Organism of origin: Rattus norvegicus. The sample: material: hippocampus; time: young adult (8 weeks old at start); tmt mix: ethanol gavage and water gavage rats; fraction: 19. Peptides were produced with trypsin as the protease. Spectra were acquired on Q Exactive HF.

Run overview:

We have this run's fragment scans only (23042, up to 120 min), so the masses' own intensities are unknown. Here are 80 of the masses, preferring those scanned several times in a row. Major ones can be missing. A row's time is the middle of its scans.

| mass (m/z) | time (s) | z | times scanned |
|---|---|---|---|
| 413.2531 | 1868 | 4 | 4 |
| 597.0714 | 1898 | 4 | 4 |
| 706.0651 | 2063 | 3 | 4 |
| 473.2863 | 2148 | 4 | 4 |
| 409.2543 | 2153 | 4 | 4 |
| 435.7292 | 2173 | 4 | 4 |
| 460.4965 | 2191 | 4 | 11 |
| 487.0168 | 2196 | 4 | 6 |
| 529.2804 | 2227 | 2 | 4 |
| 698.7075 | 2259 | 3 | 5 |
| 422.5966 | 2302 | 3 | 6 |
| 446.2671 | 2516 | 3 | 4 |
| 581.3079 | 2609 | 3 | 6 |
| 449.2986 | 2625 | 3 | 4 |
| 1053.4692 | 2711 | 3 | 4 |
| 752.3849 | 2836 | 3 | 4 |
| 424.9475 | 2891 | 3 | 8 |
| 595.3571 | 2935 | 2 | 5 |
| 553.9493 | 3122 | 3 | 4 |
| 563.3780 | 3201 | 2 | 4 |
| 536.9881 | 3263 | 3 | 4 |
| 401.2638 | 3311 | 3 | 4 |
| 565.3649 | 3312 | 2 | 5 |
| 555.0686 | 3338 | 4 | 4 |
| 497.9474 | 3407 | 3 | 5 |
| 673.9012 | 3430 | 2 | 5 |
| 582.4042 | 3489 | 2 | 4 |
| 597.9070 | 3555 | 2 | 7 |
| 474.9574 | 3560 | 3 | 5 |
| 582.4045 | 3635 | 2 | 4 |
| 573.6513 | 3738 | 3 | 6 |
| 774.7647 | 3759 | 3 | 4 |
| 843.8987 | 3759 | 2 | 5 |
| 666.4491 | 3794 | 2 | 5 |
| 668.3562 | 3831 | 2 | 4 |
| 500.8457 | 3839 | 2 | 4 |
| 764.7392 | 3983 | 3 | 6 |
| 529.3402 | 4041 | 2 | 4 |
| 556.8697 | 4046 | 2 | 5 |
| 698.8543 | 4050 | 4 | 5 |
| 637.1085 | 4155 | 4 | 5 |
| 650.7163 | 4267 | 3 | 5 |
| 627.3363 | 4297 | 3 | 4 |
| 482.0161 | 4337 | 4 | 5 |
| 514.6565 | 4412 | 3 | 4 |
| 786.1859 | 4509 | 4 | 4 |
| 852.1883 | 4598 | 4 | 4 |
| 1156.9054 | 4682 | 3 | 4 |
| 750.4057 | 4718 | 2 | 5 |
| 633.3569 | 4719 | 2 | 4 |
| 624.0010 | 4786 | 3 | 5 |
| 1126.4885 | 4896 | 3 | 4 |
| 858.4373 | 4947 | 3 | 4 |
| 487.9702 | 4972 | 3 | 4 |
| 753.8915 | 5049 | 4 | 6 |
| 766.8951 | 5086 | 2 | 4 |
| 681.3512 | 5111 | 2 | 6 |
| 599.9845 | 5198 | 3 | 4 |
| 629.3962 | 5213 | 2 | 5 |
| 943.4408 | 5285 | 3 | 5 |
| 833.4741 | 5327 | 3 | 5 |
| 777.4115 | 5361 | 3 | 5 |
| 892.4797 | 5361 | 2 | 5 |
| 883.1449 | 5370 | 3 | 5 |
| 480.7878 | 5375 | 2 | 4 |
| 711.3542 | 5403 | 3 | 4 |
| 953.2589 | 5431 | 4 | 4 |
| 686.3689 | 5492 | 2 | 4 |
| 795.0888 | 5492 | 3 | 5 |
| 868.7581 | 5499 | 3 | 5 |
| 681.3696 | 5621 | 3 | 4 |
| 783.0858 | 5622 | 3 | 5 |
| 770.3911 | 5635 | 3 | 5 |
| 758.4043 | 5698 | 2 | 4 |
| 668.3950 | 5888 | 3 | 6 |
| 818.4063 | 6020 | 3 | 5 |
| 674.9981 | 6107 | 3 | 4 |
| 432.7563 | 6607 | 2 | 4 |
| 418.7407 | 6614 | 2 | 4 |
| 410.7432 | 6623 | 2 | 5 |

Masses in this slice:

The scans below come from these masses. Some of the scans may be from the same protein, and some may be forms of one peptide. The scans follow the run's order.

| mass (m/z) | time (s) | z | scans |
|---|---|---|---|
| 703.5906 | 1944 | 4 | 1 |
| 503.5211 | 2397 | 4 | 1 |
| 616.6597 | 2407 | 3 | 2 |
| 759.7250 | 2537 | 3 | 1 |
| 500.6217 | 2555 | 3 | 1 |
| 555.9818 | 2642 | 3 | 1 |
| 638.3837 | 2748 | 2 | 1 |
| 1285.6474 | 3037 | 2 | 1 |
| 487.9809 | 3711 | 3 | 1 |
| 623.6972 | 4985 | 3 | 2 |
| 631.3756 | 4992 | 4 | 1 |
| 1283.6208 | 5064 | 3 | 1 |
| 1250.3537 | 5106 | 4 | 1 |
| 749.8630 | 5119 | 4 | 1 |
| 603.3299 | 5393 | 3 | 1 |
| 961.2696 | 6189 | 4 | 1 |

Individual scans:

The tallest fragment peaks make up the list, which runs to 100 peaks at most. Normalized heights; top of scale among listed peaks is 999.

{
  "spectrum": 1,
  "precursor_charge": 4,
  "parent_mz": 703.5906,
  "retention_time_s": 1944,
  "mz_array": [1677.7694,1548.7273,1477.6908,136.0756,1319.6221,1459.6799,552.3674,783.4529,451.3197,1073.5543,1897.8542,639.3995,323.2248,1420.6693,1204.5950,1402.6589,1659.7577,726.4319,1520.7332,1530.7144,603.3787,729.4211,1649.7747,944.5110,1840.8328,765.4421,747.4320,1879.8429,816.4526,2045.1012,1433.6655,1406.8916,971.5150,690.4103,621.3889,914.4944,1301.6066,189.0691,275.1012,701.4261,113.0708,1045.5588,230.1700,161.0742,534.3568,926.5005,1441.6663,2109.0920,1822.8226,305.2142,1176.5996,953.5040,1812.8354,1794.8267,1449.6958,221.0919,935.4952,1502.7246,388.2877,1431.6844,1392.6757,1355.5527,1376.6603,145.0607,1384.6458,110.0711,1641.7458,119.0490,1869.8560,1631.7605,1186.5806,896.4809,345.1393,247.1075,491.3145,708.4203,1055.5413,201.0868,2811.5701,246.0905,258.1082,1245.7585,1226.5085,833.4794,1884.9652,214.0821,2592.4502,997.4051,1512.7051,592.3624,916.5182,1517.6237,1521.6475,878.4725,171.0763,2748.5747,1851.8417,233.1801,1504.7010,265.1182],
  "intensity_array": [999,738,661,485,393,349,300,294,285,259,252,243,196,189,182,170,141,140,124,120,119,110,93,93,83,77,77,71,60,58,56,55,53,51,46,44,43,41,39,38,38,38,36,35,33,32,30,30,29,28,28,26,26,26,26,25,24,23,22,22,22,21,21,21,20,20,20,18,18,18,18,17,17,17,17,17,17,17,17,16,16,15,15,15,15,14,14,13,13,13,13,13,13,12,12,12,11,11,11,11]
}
First choice: (tmtpro)-VSTHSQEMDTGAEYGMGSSTK(tmtpro)
Probability correct: 98%
Other contenders: none in contention
Identified fragments:
110.07  imm(H)
136.08  imm(Y)
145.06  internal GS
161.07  internal GM-CO
189.07  internal GM
201.09  internal AE
221.09  internal YG
246.09  internal GMG
258.11  internal QE
305.21  cleaved tag
345.14  internal SQE
451.32  y1
491.31  b2
534.36  y2-H2O
552.37  y2
592.36  b3
621.39  y3-H2O
639.40  y3
701.43  a4
708.42  y4-H2O
726.43  y4
729.42  b4
765.44  y5-H2O
783.45  y5
816.45  b5
896.48  y6-H2O
914.49  y6
916.52  a6
926.50  b6-H2O
944.51  b6
953.50  y7-H2O
971.52  y7
1045.56  a7
1055.54  b7-H2O
1073.55  b7
1176.60  a8
1186.58  b8-H2O
1204.60  b8
1301.61  b9-H2O
1319.62  b9
1392.68  a10
1402.66  b10-H2O
1420.67  b10
1449.70  a11
1459.68  b11-H2O
1477.69  b11
1520.73  a12
1530.71  b12-H2O
1548.73  b12
1649.77  a13
1659.76  b13-H2O
1677.77  b13
1812.84  a14
1822.82  b14-H2O
1840.83  b14
1869.86  a15
1879.84  b15-H2O
1897.85  b15

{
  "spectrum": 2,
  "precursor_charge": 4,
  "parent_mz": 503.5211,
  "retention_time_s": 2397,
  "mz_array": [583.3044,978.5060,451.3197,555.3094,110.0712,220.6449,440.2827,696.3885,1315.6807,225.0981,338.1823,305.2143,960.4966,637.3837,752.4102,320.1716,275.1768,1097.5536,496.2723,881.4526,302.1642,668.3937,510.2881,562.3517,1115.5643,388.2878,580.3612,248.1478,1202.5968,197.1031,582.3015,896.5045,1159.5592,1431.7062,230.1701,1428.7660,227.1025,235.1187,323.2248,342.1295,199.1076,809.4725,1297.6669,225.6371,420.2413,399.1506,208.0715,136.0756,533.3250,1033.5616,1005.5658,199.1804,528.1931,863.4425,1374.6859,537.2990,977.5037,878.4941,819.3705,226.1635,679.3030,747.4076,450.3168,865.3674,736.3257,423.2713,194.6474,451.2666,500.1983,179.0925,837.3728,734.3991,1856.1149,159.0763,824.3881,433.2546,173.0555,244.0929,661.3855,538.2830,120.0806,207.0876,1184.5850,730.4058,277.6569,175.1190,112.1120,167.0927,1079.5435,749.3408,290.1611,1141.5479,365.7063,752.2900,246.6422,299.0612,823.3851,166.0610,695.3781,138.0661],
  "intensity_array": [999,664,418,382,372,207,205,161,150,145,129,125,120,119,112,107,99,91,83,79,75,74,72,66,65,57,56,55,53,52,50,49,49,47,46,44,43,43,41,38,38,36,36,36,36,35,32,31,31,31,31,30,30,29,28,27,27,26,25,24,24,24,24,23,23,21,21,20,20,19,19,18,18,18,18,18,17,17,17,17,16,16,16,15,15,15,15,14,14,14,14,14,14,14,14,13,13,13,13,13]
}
First choice: (tmtpro)-DYILSHPEDGEK(tmtpro)
Probability correct: 99%
Other contenders: none in contention
Identified fragments:
110.07  imm(H)
136.08  imm(Y)
173.06  internal DG
197.10  internal SH-CO
199.11  internal PE-CO
207.09  internal SH-H2O
225.10  internal SH
226.16  y1²⁺
227.10  internal PE
235.12  internal HP
305.21  cleaved tag
320.17  internal LSH-H2O
338.18  internal LSH
342.13  internal PED
399.15  internal PEDG
420.24  b1
451.27  internal ILSH
451.32  y1
528.19  internal PEDGE
555.31  a2
562.35  y2-H2O
580.36  y2
583.30  b2
637.38  y3
668.39  a3
696.39  b3
734.40  y4-H2O
752.41  y4
809.47  b4
863.44  y5-H2O
878.49  b5-H2O
881.45  y5
896.50  b5
960.50  y6-H2O
978.51  y6
1005.57  a6
1033.56  b6
1097.55  y7-H2O
1115.56  y7
1184.59  y8-H2O
1202.60  y8
1297.67  y9-H2O
1315.68  y9
1374.69  b9
1428.77  y10
1431.71  b10

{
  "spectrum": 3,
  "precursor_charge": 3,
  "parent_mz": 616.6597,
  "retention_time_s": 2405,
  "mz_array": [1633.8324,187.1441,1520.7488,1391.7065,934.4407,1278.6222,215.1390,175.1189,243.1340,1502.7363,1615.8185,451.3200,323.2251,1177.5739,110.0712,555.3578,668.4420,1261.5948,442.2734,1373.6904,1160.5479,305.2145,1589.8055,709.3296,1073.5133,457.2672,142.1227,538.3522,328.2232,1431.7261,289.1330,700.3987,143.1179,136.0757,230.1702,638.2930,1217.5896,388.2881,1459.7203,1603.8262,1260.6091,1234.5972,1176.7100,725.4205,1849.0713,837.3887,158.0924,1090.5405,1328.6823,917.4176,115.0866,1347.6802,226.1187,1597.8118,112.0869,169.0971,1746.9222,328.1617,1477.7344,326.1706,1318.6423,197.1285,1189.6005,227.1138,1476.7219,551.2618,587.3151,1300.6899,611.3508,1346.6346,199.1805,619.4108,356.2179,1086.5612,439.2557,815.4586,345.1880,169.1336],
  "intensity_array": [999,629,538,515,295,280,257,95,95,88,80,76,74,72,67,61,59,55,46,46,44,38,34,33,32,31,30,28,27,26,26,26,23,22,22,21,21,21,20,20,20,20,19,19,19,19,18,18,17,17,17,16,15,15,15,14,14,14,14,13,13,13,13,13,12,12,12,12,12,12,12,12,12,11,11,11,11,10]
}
First choice: TILEITSRPQASSSAMR
Probability correct: 99%
Other contenders: none in contention
Identified fragments:
112.09  imm(R-NH3)
158.09  y1-NH3
175.12  y1
187.14  a2
197.13  b2-H2O
215.14  b2
226.12  internal PQ
243.13  internal LE
289.13  y2-NH3
328.22  b3
345.19  internal TSR
356.22  internal ILE
439.26  b4-H2O
457.27  b4
551.26  y5
638.29  y6
709.33  y7
837.39  y8
917.42  y9-NH3
934.44  y9
1073.51  y10-NH3
1090.54  y10
1160.55  y11-NH3
1177.57  y11
1260.61  y12-H2O
1261.59  y12-NH3
1278.62  y12
1373.69  y13-H2O
1391.71  y13
1502.74  y14-H2O
1520.75  y14
1615.82  y15-H2O
1633.83  y15
1746.92  y16

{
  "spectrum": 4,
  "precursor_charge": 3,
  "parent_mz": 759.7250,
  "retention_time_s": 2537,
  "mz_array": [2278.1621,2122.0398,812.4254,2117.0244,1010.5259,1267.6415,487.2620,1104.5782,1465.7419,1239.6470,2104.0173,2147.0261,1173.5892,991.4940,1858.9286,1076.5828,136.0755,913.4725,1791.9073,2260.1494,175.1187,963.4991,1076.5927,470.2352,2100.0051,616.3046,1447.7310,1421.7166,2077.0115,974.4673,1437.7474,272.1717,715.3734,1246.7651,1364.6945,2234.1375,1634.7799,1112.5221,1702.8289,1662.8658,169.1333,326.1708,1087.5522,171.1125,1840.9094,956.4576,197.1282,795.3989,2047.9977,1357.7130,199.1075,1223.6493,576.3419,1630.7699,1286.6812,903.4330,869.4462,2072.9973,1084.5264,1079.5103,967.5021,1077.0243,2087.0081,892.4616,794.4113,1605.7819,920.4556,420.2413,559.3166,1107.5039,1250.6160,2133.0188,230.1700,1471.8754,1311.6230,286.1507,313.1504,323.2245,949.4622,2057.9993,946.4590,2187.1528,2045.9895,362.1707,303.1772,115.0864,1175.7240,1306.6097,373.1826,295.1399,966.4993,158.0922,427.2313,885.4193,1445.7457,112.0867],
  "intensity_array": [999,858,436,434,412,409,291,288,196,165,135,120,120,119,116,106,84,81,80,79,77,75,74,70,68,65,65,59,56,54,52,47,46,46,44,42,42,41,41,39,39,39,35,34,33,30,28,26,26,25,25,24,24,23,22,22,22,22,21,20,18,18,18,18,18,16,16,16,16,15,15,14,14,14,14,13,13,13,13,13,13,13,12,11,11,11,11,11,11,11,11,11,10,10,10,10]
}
First choice: (tmtpro)-DRPC(cam)SAIYPTPVEPSQR
Probability correct: 99%
Other contenders: none in contention
Identified fragments:
112.09  imm(R-NH3)
136.08  imm(Y)
158.09  y1-NH3
169.13  internal PV-CO
171.11  internal PT-CO
175.12  y1
197.13  internal PV
199.11  internal PT
286.15  y2-NH3
295.14  internal PSQ-H2O
303.18  y2
313.15  internal PSQ
326.17  internal PVE
362.17  internal YPT
373.18  y3-NH3
420.24  b1
470.24  y4-NH3
487.26  y4
559.32  b2-NH3
576.34  b2
616.30  y5
715.37  y6
794.41  y7-H2O
795.40  y7-NH3
812.43  y7
892.46  a5
903.43  b5-NH3
913.47  y8
920.46  b5
963.50  a6
974.47  b6-NH3
991.49  b6
1010.53  y9
1076.58  a7
1087.55  b7-NH3
1104.58  b7
1173.59  y10
1239.65  a8
1250.62  b8-NH3
1267.64  b8
1286.68  y11
1357.71  y12
1364.69  b9
1437.75  a10
1447.73  b10-H2O
1465.74  b10
1840.91  y16-NH3

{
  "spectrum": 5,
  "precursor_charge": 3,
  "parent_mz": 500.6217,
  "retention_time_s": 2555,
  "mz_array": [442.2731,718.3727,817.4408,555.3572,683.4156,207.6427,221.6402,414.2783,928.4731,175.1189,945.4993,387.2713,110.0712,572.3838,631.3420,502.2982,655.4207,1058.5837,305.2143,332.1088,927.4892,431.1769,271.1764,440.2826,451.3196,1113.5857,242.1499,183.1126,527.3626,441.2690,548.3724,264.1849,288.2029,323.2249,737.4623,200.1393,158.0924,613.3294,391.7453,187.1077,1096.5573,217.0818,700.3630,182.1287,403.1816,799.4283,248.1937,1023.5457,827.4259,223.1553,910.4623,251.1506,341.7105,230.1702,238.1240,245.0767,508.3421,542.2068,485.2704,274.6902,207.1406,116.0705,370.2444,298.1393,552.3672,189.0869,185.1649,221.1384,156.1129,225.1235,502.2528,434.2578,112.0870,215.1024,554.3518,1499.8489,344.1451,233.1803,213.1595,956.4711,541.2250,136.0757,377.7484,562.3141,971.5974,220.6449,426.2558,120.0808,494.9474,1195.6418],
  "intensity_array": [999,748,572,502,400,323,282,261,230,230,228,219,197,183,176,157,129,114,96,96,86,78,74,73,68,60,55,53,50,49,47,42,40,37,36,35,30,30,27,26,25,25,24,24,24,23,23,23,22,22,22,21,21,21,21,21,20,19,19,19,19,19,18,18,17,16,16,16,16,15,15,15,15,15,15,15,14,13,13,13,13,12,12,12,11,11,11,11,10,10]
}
First choice: (tmtpro)-HLQVSEDVIR
Probability correct: 99%
Other contenders: none in contention
Identified fragments:
110.07  imm(H)
112.09  imm(R-NH3)
158.09  y1-NH3
175.12  y1
185.16  internal VI-CO
187.11  internal VS
189.09  internal SE-CO
213.16  internal VI
215.10  internal DV
217.08  internal SE
221.64  b1²⁺
242.15  internal LQ
245.08  internal ED
271.18  y2-NH3
288.20  y2
305.21  cleaved tag
332.11  internal SED
344.15  internal EDV
370.24  y3-NH3
387.27  y3
391.75  b4²⁺
414.28  a1
426.26  b5-H2O²⁺
431.18  internal VSED
442.27  b1
485.27  y4-NH3
494.95  precursor-NH3³⁺
502.30  y4
527.36  a2
555.36  b2
613.33  y5-H2O
631.34  y5
655.42  a3
683.42  b3
700.36  y6-H2O
718.37  y6
799.43  y7-H2O
817.44  y7
927.49  y8-H2O
928.47  y8-NH3
945.50  y8
1058.58  y9
1096.56  b7-NH3
1113.59  b7
1499.85  precursor

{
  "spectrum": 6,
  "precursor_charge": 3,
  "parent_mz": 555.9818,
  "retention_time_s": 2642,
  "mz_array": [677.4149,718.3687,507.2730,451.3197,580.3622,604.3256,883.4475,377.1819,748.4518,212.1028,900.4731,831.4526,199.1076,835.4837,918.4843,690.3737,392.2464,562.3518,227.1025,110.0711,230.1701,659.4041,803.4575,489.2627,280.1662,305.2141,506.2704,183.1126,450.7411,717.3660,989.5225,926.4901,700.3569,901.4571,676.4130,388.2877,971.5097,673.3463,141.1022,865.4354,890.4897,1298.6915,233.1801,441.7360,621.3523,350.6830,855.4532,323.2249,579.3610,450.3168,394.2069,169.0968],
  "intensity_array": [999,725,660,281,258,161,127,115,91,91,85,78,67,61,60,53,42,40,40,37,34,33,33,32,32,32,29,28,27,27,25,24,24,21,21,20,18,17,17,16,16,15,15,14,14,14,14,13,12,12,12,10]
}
First choice: (tmtpro)-SDPNLSAPEK(tmtpro)
Probability correct: 99%
Other contenders: none in contention
Identified fragments:
141.10  internal AP-CO
169.10  internal AP
199.11  internal PE-CO
212.10  internal PN
227.10  internal PE
305.21  cleaved tag
392.25  b1
451.32  y1
489.26  b2-H2O
507.27  b2
562.35  y2-H2O
580.36  y2
604.33  b3
659.40  y3-H2O
677.41  y3
690.37  a4
700.36  b4-H2O
718.37  b4
748.45  y4
803.46  a5
831.45  b5
835.48  y5
890.49  a6
900.47  b6-H2O
901.46  b6-NH3
918.48  b6
971.51  b7-H2O
989.52  b7

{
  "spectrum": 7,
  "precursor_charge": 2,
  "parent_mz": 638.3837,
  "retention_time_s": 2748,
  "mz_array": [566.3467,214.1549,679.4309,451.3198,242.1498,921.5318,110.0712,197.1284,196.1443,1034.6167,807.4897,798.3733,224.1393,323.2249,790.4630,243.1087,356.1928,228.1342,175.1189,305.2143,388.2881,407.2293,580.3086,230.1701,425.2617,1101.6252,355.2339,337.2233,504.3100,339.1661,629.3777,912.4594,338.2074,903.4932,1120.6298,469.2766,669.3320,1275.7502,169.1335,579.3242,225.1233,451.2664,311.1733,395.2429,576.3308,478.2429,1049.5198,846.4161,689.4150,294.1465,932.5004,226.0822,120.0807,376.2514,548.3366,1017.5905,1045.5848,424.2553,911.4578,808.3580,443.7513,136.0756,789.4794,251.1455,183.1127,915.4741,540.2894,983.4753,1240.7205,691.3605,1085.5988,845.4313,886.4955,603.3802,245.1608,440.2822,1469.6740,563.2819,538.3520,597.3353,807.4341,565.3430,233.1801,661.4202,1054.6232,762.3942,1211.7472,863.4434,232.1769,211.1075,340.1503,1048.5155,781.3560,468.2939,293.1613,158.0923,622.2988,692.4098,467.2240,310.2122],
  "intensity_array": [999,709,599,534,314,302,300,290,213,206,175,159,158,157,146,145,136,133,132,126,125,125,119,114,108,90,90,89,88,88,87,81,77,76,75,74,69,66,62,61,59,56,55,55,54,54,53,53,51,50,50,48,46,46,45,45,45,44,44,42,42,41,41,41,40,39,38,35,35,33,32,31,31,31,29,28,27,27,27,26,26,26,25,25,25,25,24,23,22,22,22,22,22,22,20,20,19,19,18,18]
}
First choice: QILNQIDK(tmtpro)
Probability correct: 99%
Other contenders: none in contention
Identified fragments:
214.15  a2
224.14  b2-H2O
225.12  b2-NH3
228.13  internal LN
242.15  b2
243.11  internal NQ
305.21  cleaved tag
337.22  b3-H2O
338.21  b3-NH3
355.23  b3
356.19  internal LNQ
395.24  y4-H2O²⁺
451.27  b4-H2O
451.32  y1
469.28  b4
548.34  y2-H2O
565.34  y7-H2O²⁺
566.35  y2
579.32  b5-H2O
580.31  b5-NH3
597.34  b5
629.38  precursor-H2O²⁺
661.42  y3-H2O
679.43  y3
692.41  b6-H2O
789.48  y4-H2O
790.46  y4-NH3
807.43  b7-H2O
807.49  y4
921.53  y5
1017.59  y6-NH3
1034.62  y6
1275.75  precursor

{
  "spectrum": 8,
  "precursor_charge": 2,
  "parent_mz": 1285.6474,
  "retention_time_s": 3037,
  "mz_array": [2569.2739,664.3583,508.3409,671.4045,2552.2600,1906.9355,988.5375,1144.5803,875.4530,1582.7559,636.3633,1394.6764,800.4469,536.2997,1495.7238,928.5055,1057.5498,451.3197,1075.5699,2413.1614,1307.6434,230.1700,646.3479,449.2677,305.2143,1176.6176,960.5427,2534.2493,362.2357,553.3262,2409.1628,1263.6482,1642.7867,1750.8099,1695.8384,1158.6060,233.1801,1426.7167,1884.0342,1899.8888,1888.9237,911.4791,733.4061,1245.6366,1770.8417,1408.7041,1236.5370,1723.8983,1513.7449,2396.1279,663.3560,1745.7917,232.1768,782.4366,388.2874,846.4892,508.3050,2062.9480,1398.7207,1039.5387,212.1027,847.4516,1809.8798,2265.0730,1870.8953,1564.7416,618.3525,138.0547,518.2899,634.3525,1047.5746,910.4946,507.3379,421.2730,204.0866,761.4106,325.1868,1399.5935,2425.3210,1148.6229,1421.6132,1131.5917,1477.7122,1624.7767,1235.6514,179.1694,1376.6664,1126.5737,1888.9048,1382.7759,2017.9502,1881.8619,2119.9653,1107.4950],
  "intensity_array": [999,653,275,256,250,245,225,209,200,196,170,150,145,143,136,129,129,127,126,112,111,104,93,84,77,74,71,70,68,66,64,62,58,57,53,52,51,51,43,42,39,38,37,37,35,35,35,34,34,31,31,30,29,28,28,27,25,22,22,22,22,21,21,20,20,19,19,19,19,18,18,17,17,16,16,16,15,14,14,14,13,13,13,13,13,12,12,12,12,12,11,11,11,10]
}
First choice: (tmtpro)-GSSQPNLSTSYSEQEYGK(tmtpro)
Probability correct: 99%
Other contenders: none in contention
Identified fragments:
212.10  internal PN
305.21  cleaved tag
325.19  internal PNL
362.24  b1
421.27  a2
449.27  b2
451.32  y1
508.31  a3
508.34  y2
518.29  b3-H2O
536.30  b3
636.36  a4
646.35  b4-H2O
664.36  b4
671.40  y3
761.41  b5
782.44  y4-H2O
800.45  y4
875.45  b6
910.49  y5-H2O
911.48  y5-NH3
928.51  y5
960.54  a7
988.54  b7
1039.54  y6-H2O
1047.57  a8
1057.55  y6
1075.57  b8
1126.57  y7-H2O
1144.58  y7
1148.62  a9
1158.61  b9-H2O
1176.62  b9
1235.65  a10
1245.64  b10-H2O
1263.65  b10
1307.64  y8
1376.67  y9-H2O
1394.68  y9
1398.72  a11
1408.70  b11-H2O
1426.72  b11
1477.71  y10-H2O
1495.72  y10
1513.74  b12
1564.74  y11-H2O
1582.76  y11
1624.78  b13-H2O
1642.79  b13
1695.84  y12
1770.84  b14
1809.88  y13
1881.86  b15-H2O
1888.92  y14-H2O
1899.89  b15
1906.94  y14
2017.95  y15-NH3
2062.95  b16
2119.97  b17

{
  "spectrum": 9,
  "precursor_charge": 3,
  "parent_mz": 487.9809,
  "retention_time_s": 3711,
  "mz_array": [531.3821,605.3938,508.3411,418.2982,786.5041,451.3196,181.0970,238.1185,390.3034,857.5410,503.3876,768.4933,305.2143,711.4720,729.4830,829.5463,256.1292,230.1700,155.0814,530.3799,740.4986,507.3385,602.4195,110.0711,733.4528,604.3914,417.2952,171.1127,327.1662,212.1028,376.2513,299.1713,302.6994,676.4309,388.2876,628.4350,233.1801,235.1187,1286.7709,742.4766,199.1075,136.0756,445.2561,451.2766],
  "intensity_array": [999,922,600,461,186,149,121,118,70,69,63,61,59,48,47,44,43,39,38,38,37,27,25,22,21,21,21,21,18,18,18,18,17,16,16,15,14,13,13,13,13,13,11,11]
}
First choice: (tmtpro)-LIPTGAPGK(tmtpro)
Probability correct: 99%
Other contenders: none in contention
Identified fragments:
155.08  internal PG
171.11  internal PT-CO
181.10  internal PT-H2O
199.11  internal PT
238.12  internal PTG-H2O
256.13  internal PTG
305.21  cleaved tag
327.17  internal PTGA
390.30  a1
418.30  b1
451.32  y1
503.39  a2
508.34  y2
531.38  b2
605.39  y3
628.44  b3
676.43  y4
711.47  b4-H2O
729.48  b4
733.45  y5
768.49  b5-H2O
786.50  b5
829.55  a6
857.54  b6

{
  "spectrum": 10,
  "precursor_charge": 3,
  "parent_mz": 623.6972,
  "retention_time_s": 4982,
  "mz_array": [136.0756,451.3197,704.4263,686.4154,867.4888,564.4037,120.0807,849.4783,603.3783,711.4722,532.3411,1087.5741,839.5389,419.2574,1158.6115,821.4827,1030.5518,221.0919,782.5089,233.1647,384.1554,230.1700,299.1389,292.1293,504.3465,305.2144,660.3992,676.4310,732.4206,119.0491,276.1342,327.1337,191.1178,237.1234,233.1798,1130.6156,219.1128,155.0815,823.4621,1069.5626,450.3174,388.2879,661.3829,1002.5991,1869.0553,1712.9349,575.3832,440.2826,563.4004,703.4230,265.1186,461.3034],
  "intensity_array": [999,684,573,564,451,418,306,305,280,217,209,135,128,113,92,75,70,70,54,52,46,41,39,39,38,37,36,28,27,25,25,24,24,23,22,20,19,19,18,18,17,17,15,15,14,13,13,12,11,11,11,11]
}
First choice: (tmtpro)-NIATYYGAFIK(tmtpro)
Probability correct: 99%
Other contenders: none in contention
Identified fragments:
120.08  imm(F)
136.08  imm(Y)
191.12  internal AF-CO
219.11  internal AF
221.09  internal YG
237.12  internal TY-CO
265.12  internal TY
276.13  internal GAF
292.13  internal YGA
299.14  internal YY-CO
305.21  cleaved tag
327.13  internal YY
384.16  internal YYG
419.26  b1
451.32  y1
504.35  a2
532.34  b2
564.40  y2
575.38  a3
603.38  b3
676.43  a4
686.42  b4-H2O
704.43  b4
711.47  y3
782.51  y4
849.48  b5-H2O
867.49  b5
1002.60  y6
1030.55  b6
1069.56  b7-H2O
1087.57  b7
1130.62  a8
1158.61  b8

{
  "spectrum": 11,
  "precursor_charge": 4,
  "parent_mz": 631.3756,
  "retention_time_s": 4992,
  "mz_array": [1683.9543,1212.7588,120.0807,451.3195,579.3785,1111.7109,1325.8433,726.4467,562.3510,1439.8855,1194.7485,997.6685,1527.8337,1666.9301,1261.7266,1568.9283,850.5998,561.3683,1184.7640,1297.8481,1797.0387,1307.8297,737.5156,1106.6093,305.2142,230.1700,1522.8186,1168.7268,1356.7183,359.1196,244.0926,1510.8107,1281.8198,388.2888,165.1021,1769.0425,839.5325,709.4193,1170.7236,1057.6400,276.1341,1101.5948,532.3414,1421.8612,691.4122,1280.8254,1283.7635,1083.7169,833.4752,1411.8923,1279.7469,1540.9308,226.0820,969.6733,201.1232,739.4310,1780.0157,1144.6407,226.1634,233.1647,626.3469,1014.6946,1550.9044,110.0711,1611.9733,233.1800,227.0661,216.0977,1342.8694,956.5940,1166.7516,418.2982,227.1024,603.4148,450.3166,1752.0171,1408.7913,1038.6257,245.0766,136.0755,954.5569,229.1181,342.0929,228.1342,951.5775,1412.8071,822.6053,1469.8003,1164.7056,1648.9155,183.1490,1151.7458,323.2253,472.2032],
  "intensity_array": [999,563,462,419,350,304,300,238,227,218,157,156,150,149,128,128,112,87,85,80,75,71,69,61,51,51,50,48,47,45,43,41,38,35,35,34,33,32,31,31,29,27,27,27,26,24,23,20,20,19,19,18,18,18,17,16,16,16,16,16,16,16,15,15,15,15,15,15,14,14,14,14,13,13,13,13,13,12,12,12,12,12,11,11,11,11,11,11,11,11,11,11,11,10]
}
First choice: (tmtpro)-K(tmtpro)LFNTLNEDLFQK(tmtpro)
Probability correct: 99%
Other contenders: none in contention
Identified fragments:
120.08  imm(F)
201.12  internal DL-CO
216.10  internal NT
226.08  internal NE-H2O
226.16  y1²⁺
227.07  internal ED-H2O
228.13  internal LN
229.12  internal DL
244.09  internal NE
245.08  internal ED
276.13  internal FQ
305.21  cleaved tag
359.12  internal NED
451.32  y1
472.20  internal LNED
561.37  y2-H2O
562.35  y2-NH3
579.38  y2
709.42  y3-NH3
726.45  y3
737.52  b1
822.61  a2
833.48  b9-H2O²⁺
839.53  y4
850.60  b2
954.56  y5
969.67  a3
997.67  b3
1083.72  a4
1111.71  b4
1184.76  a5
1194.75  b5-H2O
1212.76  b5
1297.85  a6
1307.83  b6-H2O
1325.84  b6
1411.89  a7
1439.89  b7
1540.93  a8
1550.90  b8-H2O
1568.93  b8
1666.93  b9-NH3
1683.95  b9
1769.04  a10
1780.02  b10-NH3
1797.04  b10

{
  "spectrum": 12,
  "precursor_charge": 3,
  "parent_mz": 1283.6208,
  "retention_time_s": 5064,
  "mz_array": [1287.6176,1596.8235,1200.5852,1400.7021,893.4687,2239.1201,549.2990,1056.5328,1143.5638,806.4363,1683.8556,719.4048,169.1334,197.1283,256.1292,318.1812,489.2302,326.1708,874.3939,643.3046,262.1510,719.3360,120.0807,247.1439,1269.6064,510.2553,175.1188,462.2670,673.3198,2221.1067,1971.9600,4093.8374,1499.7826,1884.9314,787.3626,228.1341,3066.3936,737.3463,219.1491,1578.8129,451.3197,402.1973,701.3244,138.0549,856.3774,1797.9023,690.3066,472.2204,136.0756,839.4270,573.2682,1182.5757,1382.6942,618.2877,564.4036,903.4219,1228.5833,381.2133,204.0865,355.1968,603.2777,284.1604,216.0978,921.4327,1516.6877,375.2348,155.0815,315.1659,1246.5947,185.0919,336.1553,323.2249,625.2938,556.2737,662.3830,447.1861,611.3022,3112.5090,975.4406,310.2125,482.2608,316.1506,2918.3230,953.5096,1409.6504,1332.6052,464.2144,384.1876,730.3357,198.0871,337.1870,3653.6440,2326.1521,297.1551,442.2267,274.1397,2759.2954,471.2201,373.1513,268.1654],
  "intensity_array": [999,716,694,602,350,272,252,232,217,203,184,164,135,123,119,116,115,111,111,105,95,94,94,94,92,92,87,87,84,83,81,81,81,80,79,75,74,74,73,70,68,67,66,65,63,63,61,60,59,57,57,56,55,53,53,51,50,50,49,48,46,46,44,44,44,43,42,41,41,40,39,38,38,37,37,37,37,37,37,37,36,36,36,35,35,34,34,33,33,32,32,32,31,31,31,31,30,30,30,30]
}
First choice: SSVQSFTPSPVEYNSPGLSSNSPVLSGSYSSGISSLSR
Probability correct: 99%
Other contenders: none in contention
Identified fragments:
120.08  imm(F)
136.08  imm(Y)
155.08  internal PG
169.13  internal PV-CO
175.12  y1
185.09  internal PS
197.13  internal PV
198.09  internal QS-H2O
216.10  internal QS
228.13  internal VQ
256.13  b3-H2O
262.15  y2
268.17  internal PGL
274.14  b3
284.16  internal SPV
297.16  internal SVQ-H2O
310.21  internal PVL
315.17  internal SVQ
326.17  internal PVE
336.16  internal SFT
355.20  internal SPGL
375.23  y3
381.21  internal PSPV
384.19  b4-H2O
402.20  b4
442.23  internal PGLSS
462.27  y4
464.21  internal QSFT
471.22  b5-H2O
489.23  b5
510.26  internal PSPVE
549.30  y5
556.27  internal PGLSSN
603.28  internal PVEYN
618.29  b6-H2O
662.38  y6
673.32  internal PSPVEY
690.31  internal PVEYNS
719.34  b7-H2O
719.40  y7
737.35  b7
806.44  y8
893.47  y9
903.42  b9-H2O
921.43  b9
1056.53  y10
1143.56  y11
1182.58  y12-H2O
1200.59  y12
1228.58  b12-H2O
1246.59  b12
1269.61  y13-H2O
1287.62  y13
1382.69  y14-H2O
1400.70  y14
1409.65  b13
1499.78  y15
1578.81  y16-H2O
1596.82  y16
1683.86  y17
1797.90  y18
1884.93  y19
1971.96  y20
2221.11  y23-H2O
2239.12  y23
2326.15  y24
3112.51  y31

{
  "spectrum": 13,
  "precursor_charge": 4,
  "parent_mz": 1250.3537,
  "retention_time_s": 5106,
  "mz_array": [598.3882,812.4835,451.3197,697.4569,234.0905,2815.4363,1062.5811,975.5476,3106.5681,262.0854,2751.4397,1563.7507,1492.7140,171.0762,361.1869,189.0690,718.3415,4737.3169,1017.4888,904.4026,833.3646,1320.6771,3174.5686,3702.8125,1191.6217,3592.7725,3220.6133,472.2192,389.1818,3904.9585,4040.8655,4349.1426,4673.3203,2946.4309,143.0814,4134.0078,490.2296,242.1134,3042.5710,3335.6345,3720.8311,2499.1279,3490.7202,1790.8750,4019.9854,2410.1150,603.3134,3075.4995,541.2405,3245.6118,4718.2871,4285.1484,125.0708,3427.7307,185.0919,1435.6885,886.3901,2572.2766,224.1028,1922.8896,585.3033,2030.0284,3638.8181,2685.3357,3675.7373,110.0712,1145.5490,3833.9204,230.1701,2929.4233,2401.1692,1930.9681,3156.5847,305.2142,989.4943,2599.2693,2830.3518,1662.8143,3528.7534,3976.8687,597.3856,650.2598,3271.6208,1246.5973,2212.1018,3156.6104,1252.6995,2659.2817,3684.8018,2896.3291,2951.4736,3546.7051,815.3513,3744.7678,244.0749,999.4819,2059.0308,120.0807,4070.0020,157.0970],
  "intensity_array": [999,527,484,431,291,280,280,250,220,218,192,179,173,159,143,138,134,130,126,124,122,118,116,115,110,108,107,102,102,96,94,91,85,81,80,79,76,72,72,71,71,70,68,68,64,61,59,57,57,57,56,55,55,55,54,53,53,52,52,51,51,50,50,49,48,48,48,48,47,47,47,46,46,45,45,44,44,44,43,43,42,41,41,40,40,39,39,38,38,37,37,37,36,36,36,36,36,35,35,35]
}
First choice: none found

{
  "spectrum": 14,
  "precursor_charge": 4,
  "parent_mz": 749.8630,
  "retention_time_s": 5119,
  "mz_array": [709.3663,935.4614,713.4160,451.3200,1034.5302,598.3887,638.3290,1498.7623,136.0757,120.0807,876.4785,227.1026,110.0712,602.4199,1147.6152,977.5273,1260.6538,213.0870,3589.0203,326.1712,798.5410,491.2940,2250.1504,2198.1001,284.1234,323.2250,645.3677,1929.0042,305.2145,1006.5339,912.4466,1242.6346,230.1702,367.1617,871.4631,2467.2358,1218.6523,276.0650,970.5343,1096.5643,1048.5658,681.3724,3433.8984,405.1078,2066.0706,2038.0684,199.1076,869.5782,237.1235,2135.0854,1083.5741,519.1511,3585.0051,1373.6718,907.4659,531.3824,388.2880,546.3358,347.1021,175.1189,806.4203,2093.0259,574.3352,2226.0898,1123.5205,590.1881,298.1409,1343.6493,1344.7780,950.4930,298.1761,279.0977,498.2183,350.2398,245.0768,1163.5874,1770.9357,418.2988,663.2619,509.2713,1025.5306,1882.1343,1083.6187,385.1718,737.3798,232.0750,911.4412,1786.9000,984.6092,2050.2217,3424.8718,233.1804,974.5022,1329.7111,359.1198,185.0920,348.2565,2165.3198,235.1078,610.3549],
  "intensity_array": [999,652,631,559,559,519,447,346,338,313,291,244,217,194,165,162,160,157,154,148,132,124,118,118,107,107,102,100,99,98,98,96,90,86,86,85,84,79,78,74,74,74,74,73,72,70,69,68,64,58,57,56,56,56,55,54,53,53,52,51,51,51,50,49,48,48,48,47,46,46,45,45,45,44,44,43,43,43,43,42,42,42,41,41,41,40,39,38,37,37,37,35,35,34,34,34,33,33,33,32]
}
First choice: (tmtpro)-WM(ox)APEVIAC(cam)DENPDATYDFK(tmtpro)
Probability correct: 98%
Other contenders: none in contention
Identified fragments:
120.08  imm(F)
136.08  imm(Y)
185.09  internal PD-CO
199.11  internal PE-CO
213.09  internal PD
227.10  internal PE
232.08  internal AC(cam)
245.08  internal DE
276.07  internal C(cam)D
279.10  internal YD
284.12  internal PDA
298.14  internal APE
305.21  cleaved tag
326.17  internal PEV
347.10  internal AC(cam)D
359.12  internal DEN
385.17  internal PDAT
405.11  internal C(cam)DE
451.32  y1
491.29  b1
519.15  internal C(cam)DEN
574.34  b2-CH4SO
598.39  y2
638.33  b2
645.37  b3-CH4SO
663.26  internal PDATYD
681.37  a3
709.37  b3
713.42  y3
806.42  b4
871.46  b5-CH4SO
876.48  y4
907.47  a5
935.46  b5
970.53  b6-CH4SO
977.53  y5
1006.53  a6
1034.53  b6
1048.57  y6
1083.62  b7-CH4SO
1147.62  b7
1163.59  y7
1218.65  b8
1242.63  y8-H2O
1260.65  y8

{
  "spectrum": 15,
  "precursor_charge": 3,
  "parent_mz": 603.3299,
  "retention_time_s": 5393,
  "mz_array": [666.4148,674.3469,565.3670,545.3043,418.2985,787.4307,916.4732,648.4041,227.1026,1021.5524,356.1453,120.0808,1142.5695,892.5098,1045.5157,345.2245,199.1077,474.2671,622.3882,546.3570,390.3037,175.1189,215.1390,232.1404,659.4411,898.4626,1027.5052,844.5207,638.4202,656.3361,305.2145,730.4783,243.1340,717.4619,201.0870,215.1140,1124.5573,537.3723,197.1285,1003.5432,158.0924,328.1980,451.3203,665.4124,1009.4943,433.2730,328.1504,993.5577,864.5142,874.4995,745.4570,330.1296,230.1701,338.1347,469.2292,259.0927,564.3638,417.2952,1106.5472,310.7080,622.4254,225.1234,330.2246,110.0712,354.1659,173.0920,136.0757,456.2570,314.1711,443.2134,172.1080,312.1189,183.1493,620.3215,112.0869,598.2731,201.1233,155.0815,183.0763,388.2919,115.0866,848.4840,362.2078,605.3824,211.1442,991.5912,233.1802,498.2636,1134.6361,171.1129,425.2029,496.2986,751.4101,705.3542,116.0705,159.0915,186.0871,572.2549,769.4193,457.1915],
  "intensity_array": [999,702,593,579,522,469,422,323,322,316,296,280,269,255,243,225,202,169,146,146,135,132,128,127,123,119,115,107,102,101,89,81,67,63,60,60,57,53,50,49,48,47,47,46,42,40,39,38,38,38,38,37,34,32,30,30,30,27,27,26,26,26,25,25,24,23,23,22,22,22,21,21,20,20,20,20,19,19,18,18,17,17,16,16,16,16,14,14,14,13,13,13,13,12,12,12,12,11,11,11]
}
First choice: (tmtpro)-IFTPEELEAEIGR
Probability correct: 99%
Other contenders: none in contention
Identified fragments:
112.09  imm(R-NH3)
120.08  imm(F)
158.09  y1-NH3
171.11  internal IG
173.09  internal EA-CO
175.12  y1
183.08  internal EA-H2O
199.11  internal TP
201.09  internal EA
215.11  y2-NH3
215.14  internal EL-CO
225.12  internal EL-H2O
227.10  internal PE
232.14  y2
243.13  internal EL
259.09  internal EE
305.21  cleaved tag
312.12  internal EAE-H2O
314.17  internal LEA
328.15  internal TPE
328.20  y3-NH3
330.13  internal EAE
338.13  internal PEE-H2O
345.22  y3
356.15  internal PEE
390.30  a1
418.30  b1
443.21  internal ELEA
456.26  y4-H2O
457.19  internal TPEE
469.23  internal PEEL
474.27  y4
537.37  a2
545.30  y5
565.37  b2
598.27  internal PEELE
638.42  a3
648.40  b3-H2O
656.34  y6-H2O
666.41  b3
674.35  y6
745.46  b4-H2O
769.42  y7-H2O
787.43  y7
864.51  a5
874.50  b5-H2O
892.51  b5
898.46  y8-H2O
916.47  y8
993.56  a6
1003.54  b6-H2O
1021.55  b6
1027.51  y9-H2O
1045.52  y9
1124.56  y10-H2O
1134.64  b7
1142.57  y10

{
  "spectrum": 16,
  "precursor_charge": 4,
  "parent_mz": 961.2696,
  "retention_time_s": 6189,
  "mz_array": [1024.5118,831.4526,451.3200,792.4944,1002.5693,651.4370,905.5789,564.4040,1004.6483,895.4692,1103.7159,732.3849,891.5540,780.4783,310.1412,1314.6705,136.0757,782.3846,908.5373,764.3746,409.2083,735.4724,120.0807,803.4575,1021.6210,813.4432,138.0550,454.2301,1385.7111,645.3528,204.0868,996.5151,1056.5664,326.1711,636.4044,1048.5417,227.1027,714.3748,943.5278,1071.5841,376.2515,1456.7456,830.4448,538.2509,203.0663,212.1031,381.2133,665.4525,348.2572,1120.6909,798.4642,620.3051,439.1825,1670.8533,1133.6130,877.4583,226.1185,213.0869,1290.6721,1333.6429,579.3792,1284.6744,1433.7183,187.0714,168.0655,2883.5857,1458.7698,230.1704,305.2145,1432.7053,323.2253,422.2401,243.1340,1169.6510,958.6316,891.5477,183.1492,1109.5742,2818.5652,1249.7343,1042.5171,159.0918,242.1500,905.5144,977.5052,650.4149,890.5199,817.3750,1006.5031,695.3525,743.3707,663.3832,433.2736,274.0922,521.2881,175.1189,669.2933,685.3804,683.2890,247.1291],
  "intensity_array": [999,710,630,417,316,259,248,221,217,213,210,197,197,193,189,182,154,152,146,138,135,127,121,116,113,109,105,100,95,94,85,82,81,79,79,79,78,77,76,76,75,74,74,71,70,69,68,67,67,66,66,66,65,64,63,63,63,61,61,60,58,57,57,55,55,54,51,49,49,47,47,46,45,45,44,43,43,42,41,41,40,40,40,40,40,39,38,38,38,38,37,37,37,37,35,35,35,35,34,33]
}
First choice: (tmtpro)-SESSSLEPPDVPNPILQNEAALEVLQESIK(tmtpro)
Probability correct: 99%
Other contenders: none in contention
Identified fragments:
305.21  cleaved tag
310.14  internal PPD
409.21  internal PPDV
422.24  internal PNPI
439.18  internal EPPD
451.32  y1
521.29  b2
564.40  y2
620.31  internal PPDVPN
651.44  y3
663.38  internal PNPILQ
695.35  b4
764.37  b5-H2O
780.48  y4
782.38  b5
877.46  b6-H2O
890.52  y5-H2O
895.47  b6
908.54  y5
996.52  a7
1006.50  b7-H2O
1021.62  y6
1024.51  b7
1120.69  y7
1249.73  y8
1333.64  b10
1432.71  b11
1433.72  b11 13C
2818.57  y23

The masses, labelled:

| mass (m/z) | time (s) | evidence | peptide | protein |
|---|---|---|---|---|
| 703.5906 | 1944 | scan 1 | (tmtpro)-VSTHSQEMDTGAEYGMGSSTK(tmtpro) | Tnik |
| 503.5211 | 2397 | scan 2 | (tmtpro)-DYILSHPEDGEK(tmtpro) | Dock4 |
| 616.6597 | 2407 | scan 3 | TILEITSRPQASSSAMR | Dock4 |
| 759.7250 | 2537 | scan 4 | (tmtpro)-DRPC(cam)SAIYPTPVEPSQR | Dock4 |
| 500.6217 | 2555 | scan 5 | (tmtpro)-HLQVSEDVIR | Rab3gap2 |
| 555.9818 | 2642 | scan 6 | (tmtpro)-SDPNLSAPEK(tmtpro) | Dock4 |
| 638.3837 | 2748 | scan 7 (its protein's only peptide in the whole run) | QILNQIDK(tmtpro) | Ahsg (rests on one peptide) |
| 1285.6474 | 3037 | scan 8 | (tmtpro)-GSSQPNLSTSYSEQEYGK(tmtpro) | a variant or close relative of Epn2 |
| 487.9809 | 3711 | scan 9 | (tmtpro)-LIPTGAPGK(tmtpro) | Tnik |
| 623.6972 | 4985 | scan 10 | (tmtpro)-NIATYYGAFIK(tmtpro) | Tnik |
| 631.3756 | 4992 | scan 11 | (tmtpro)-K(tmtpro)LFNTLNEDLFQK(tmtpro) | Hspa13 |
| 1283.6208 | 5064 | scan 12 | SSVQSFTPSPVEYNSPGLSSNSPVLSGSYSSGISSLSR | Dock4 |
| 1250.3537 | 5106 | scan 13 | unknown | - |
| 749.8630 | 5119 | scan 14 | (tmtpro)-WM(ox)APEVIAC(cam)DENPDATYDFK(tmtpro) | Tnik |
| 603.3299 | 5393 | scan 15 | (tmtpro)-IFTPEELEAEIGR | Hspa13 |
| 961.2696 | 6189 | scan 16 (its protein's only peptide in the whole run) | (tmtpro)-SESSSLEPPDVPNPILQNEAALEVLQESIK(tmtpro) | Taf5l1 (rests on one peptide) |

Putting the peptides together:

- Scans 1, 9, 10 and 14: 4 peptides of non-specific serine/threonine protein kinase (Tnik, A0A0G2K490). These scans cover residues 81-91, 194-213, 863-871 and 950-970 of its 1360 residues.
- Scans 2, 3, 4, 6 and 12: 5 peptides of Dedicator of cytokinesis protein 4 (Dock4, A0A8I5ZNR8). These scans cover residues 889-905, 1537-1548, 1729-1745, 1759-1768 and 1828-1865 of its 1978 residues.
- Scans 11 and 15: 2 peptides of Heat shock 70 kDa protein 13 (Hspa13, O35162). These scans cover residues 106-118 and 368-380 of its 471 residues.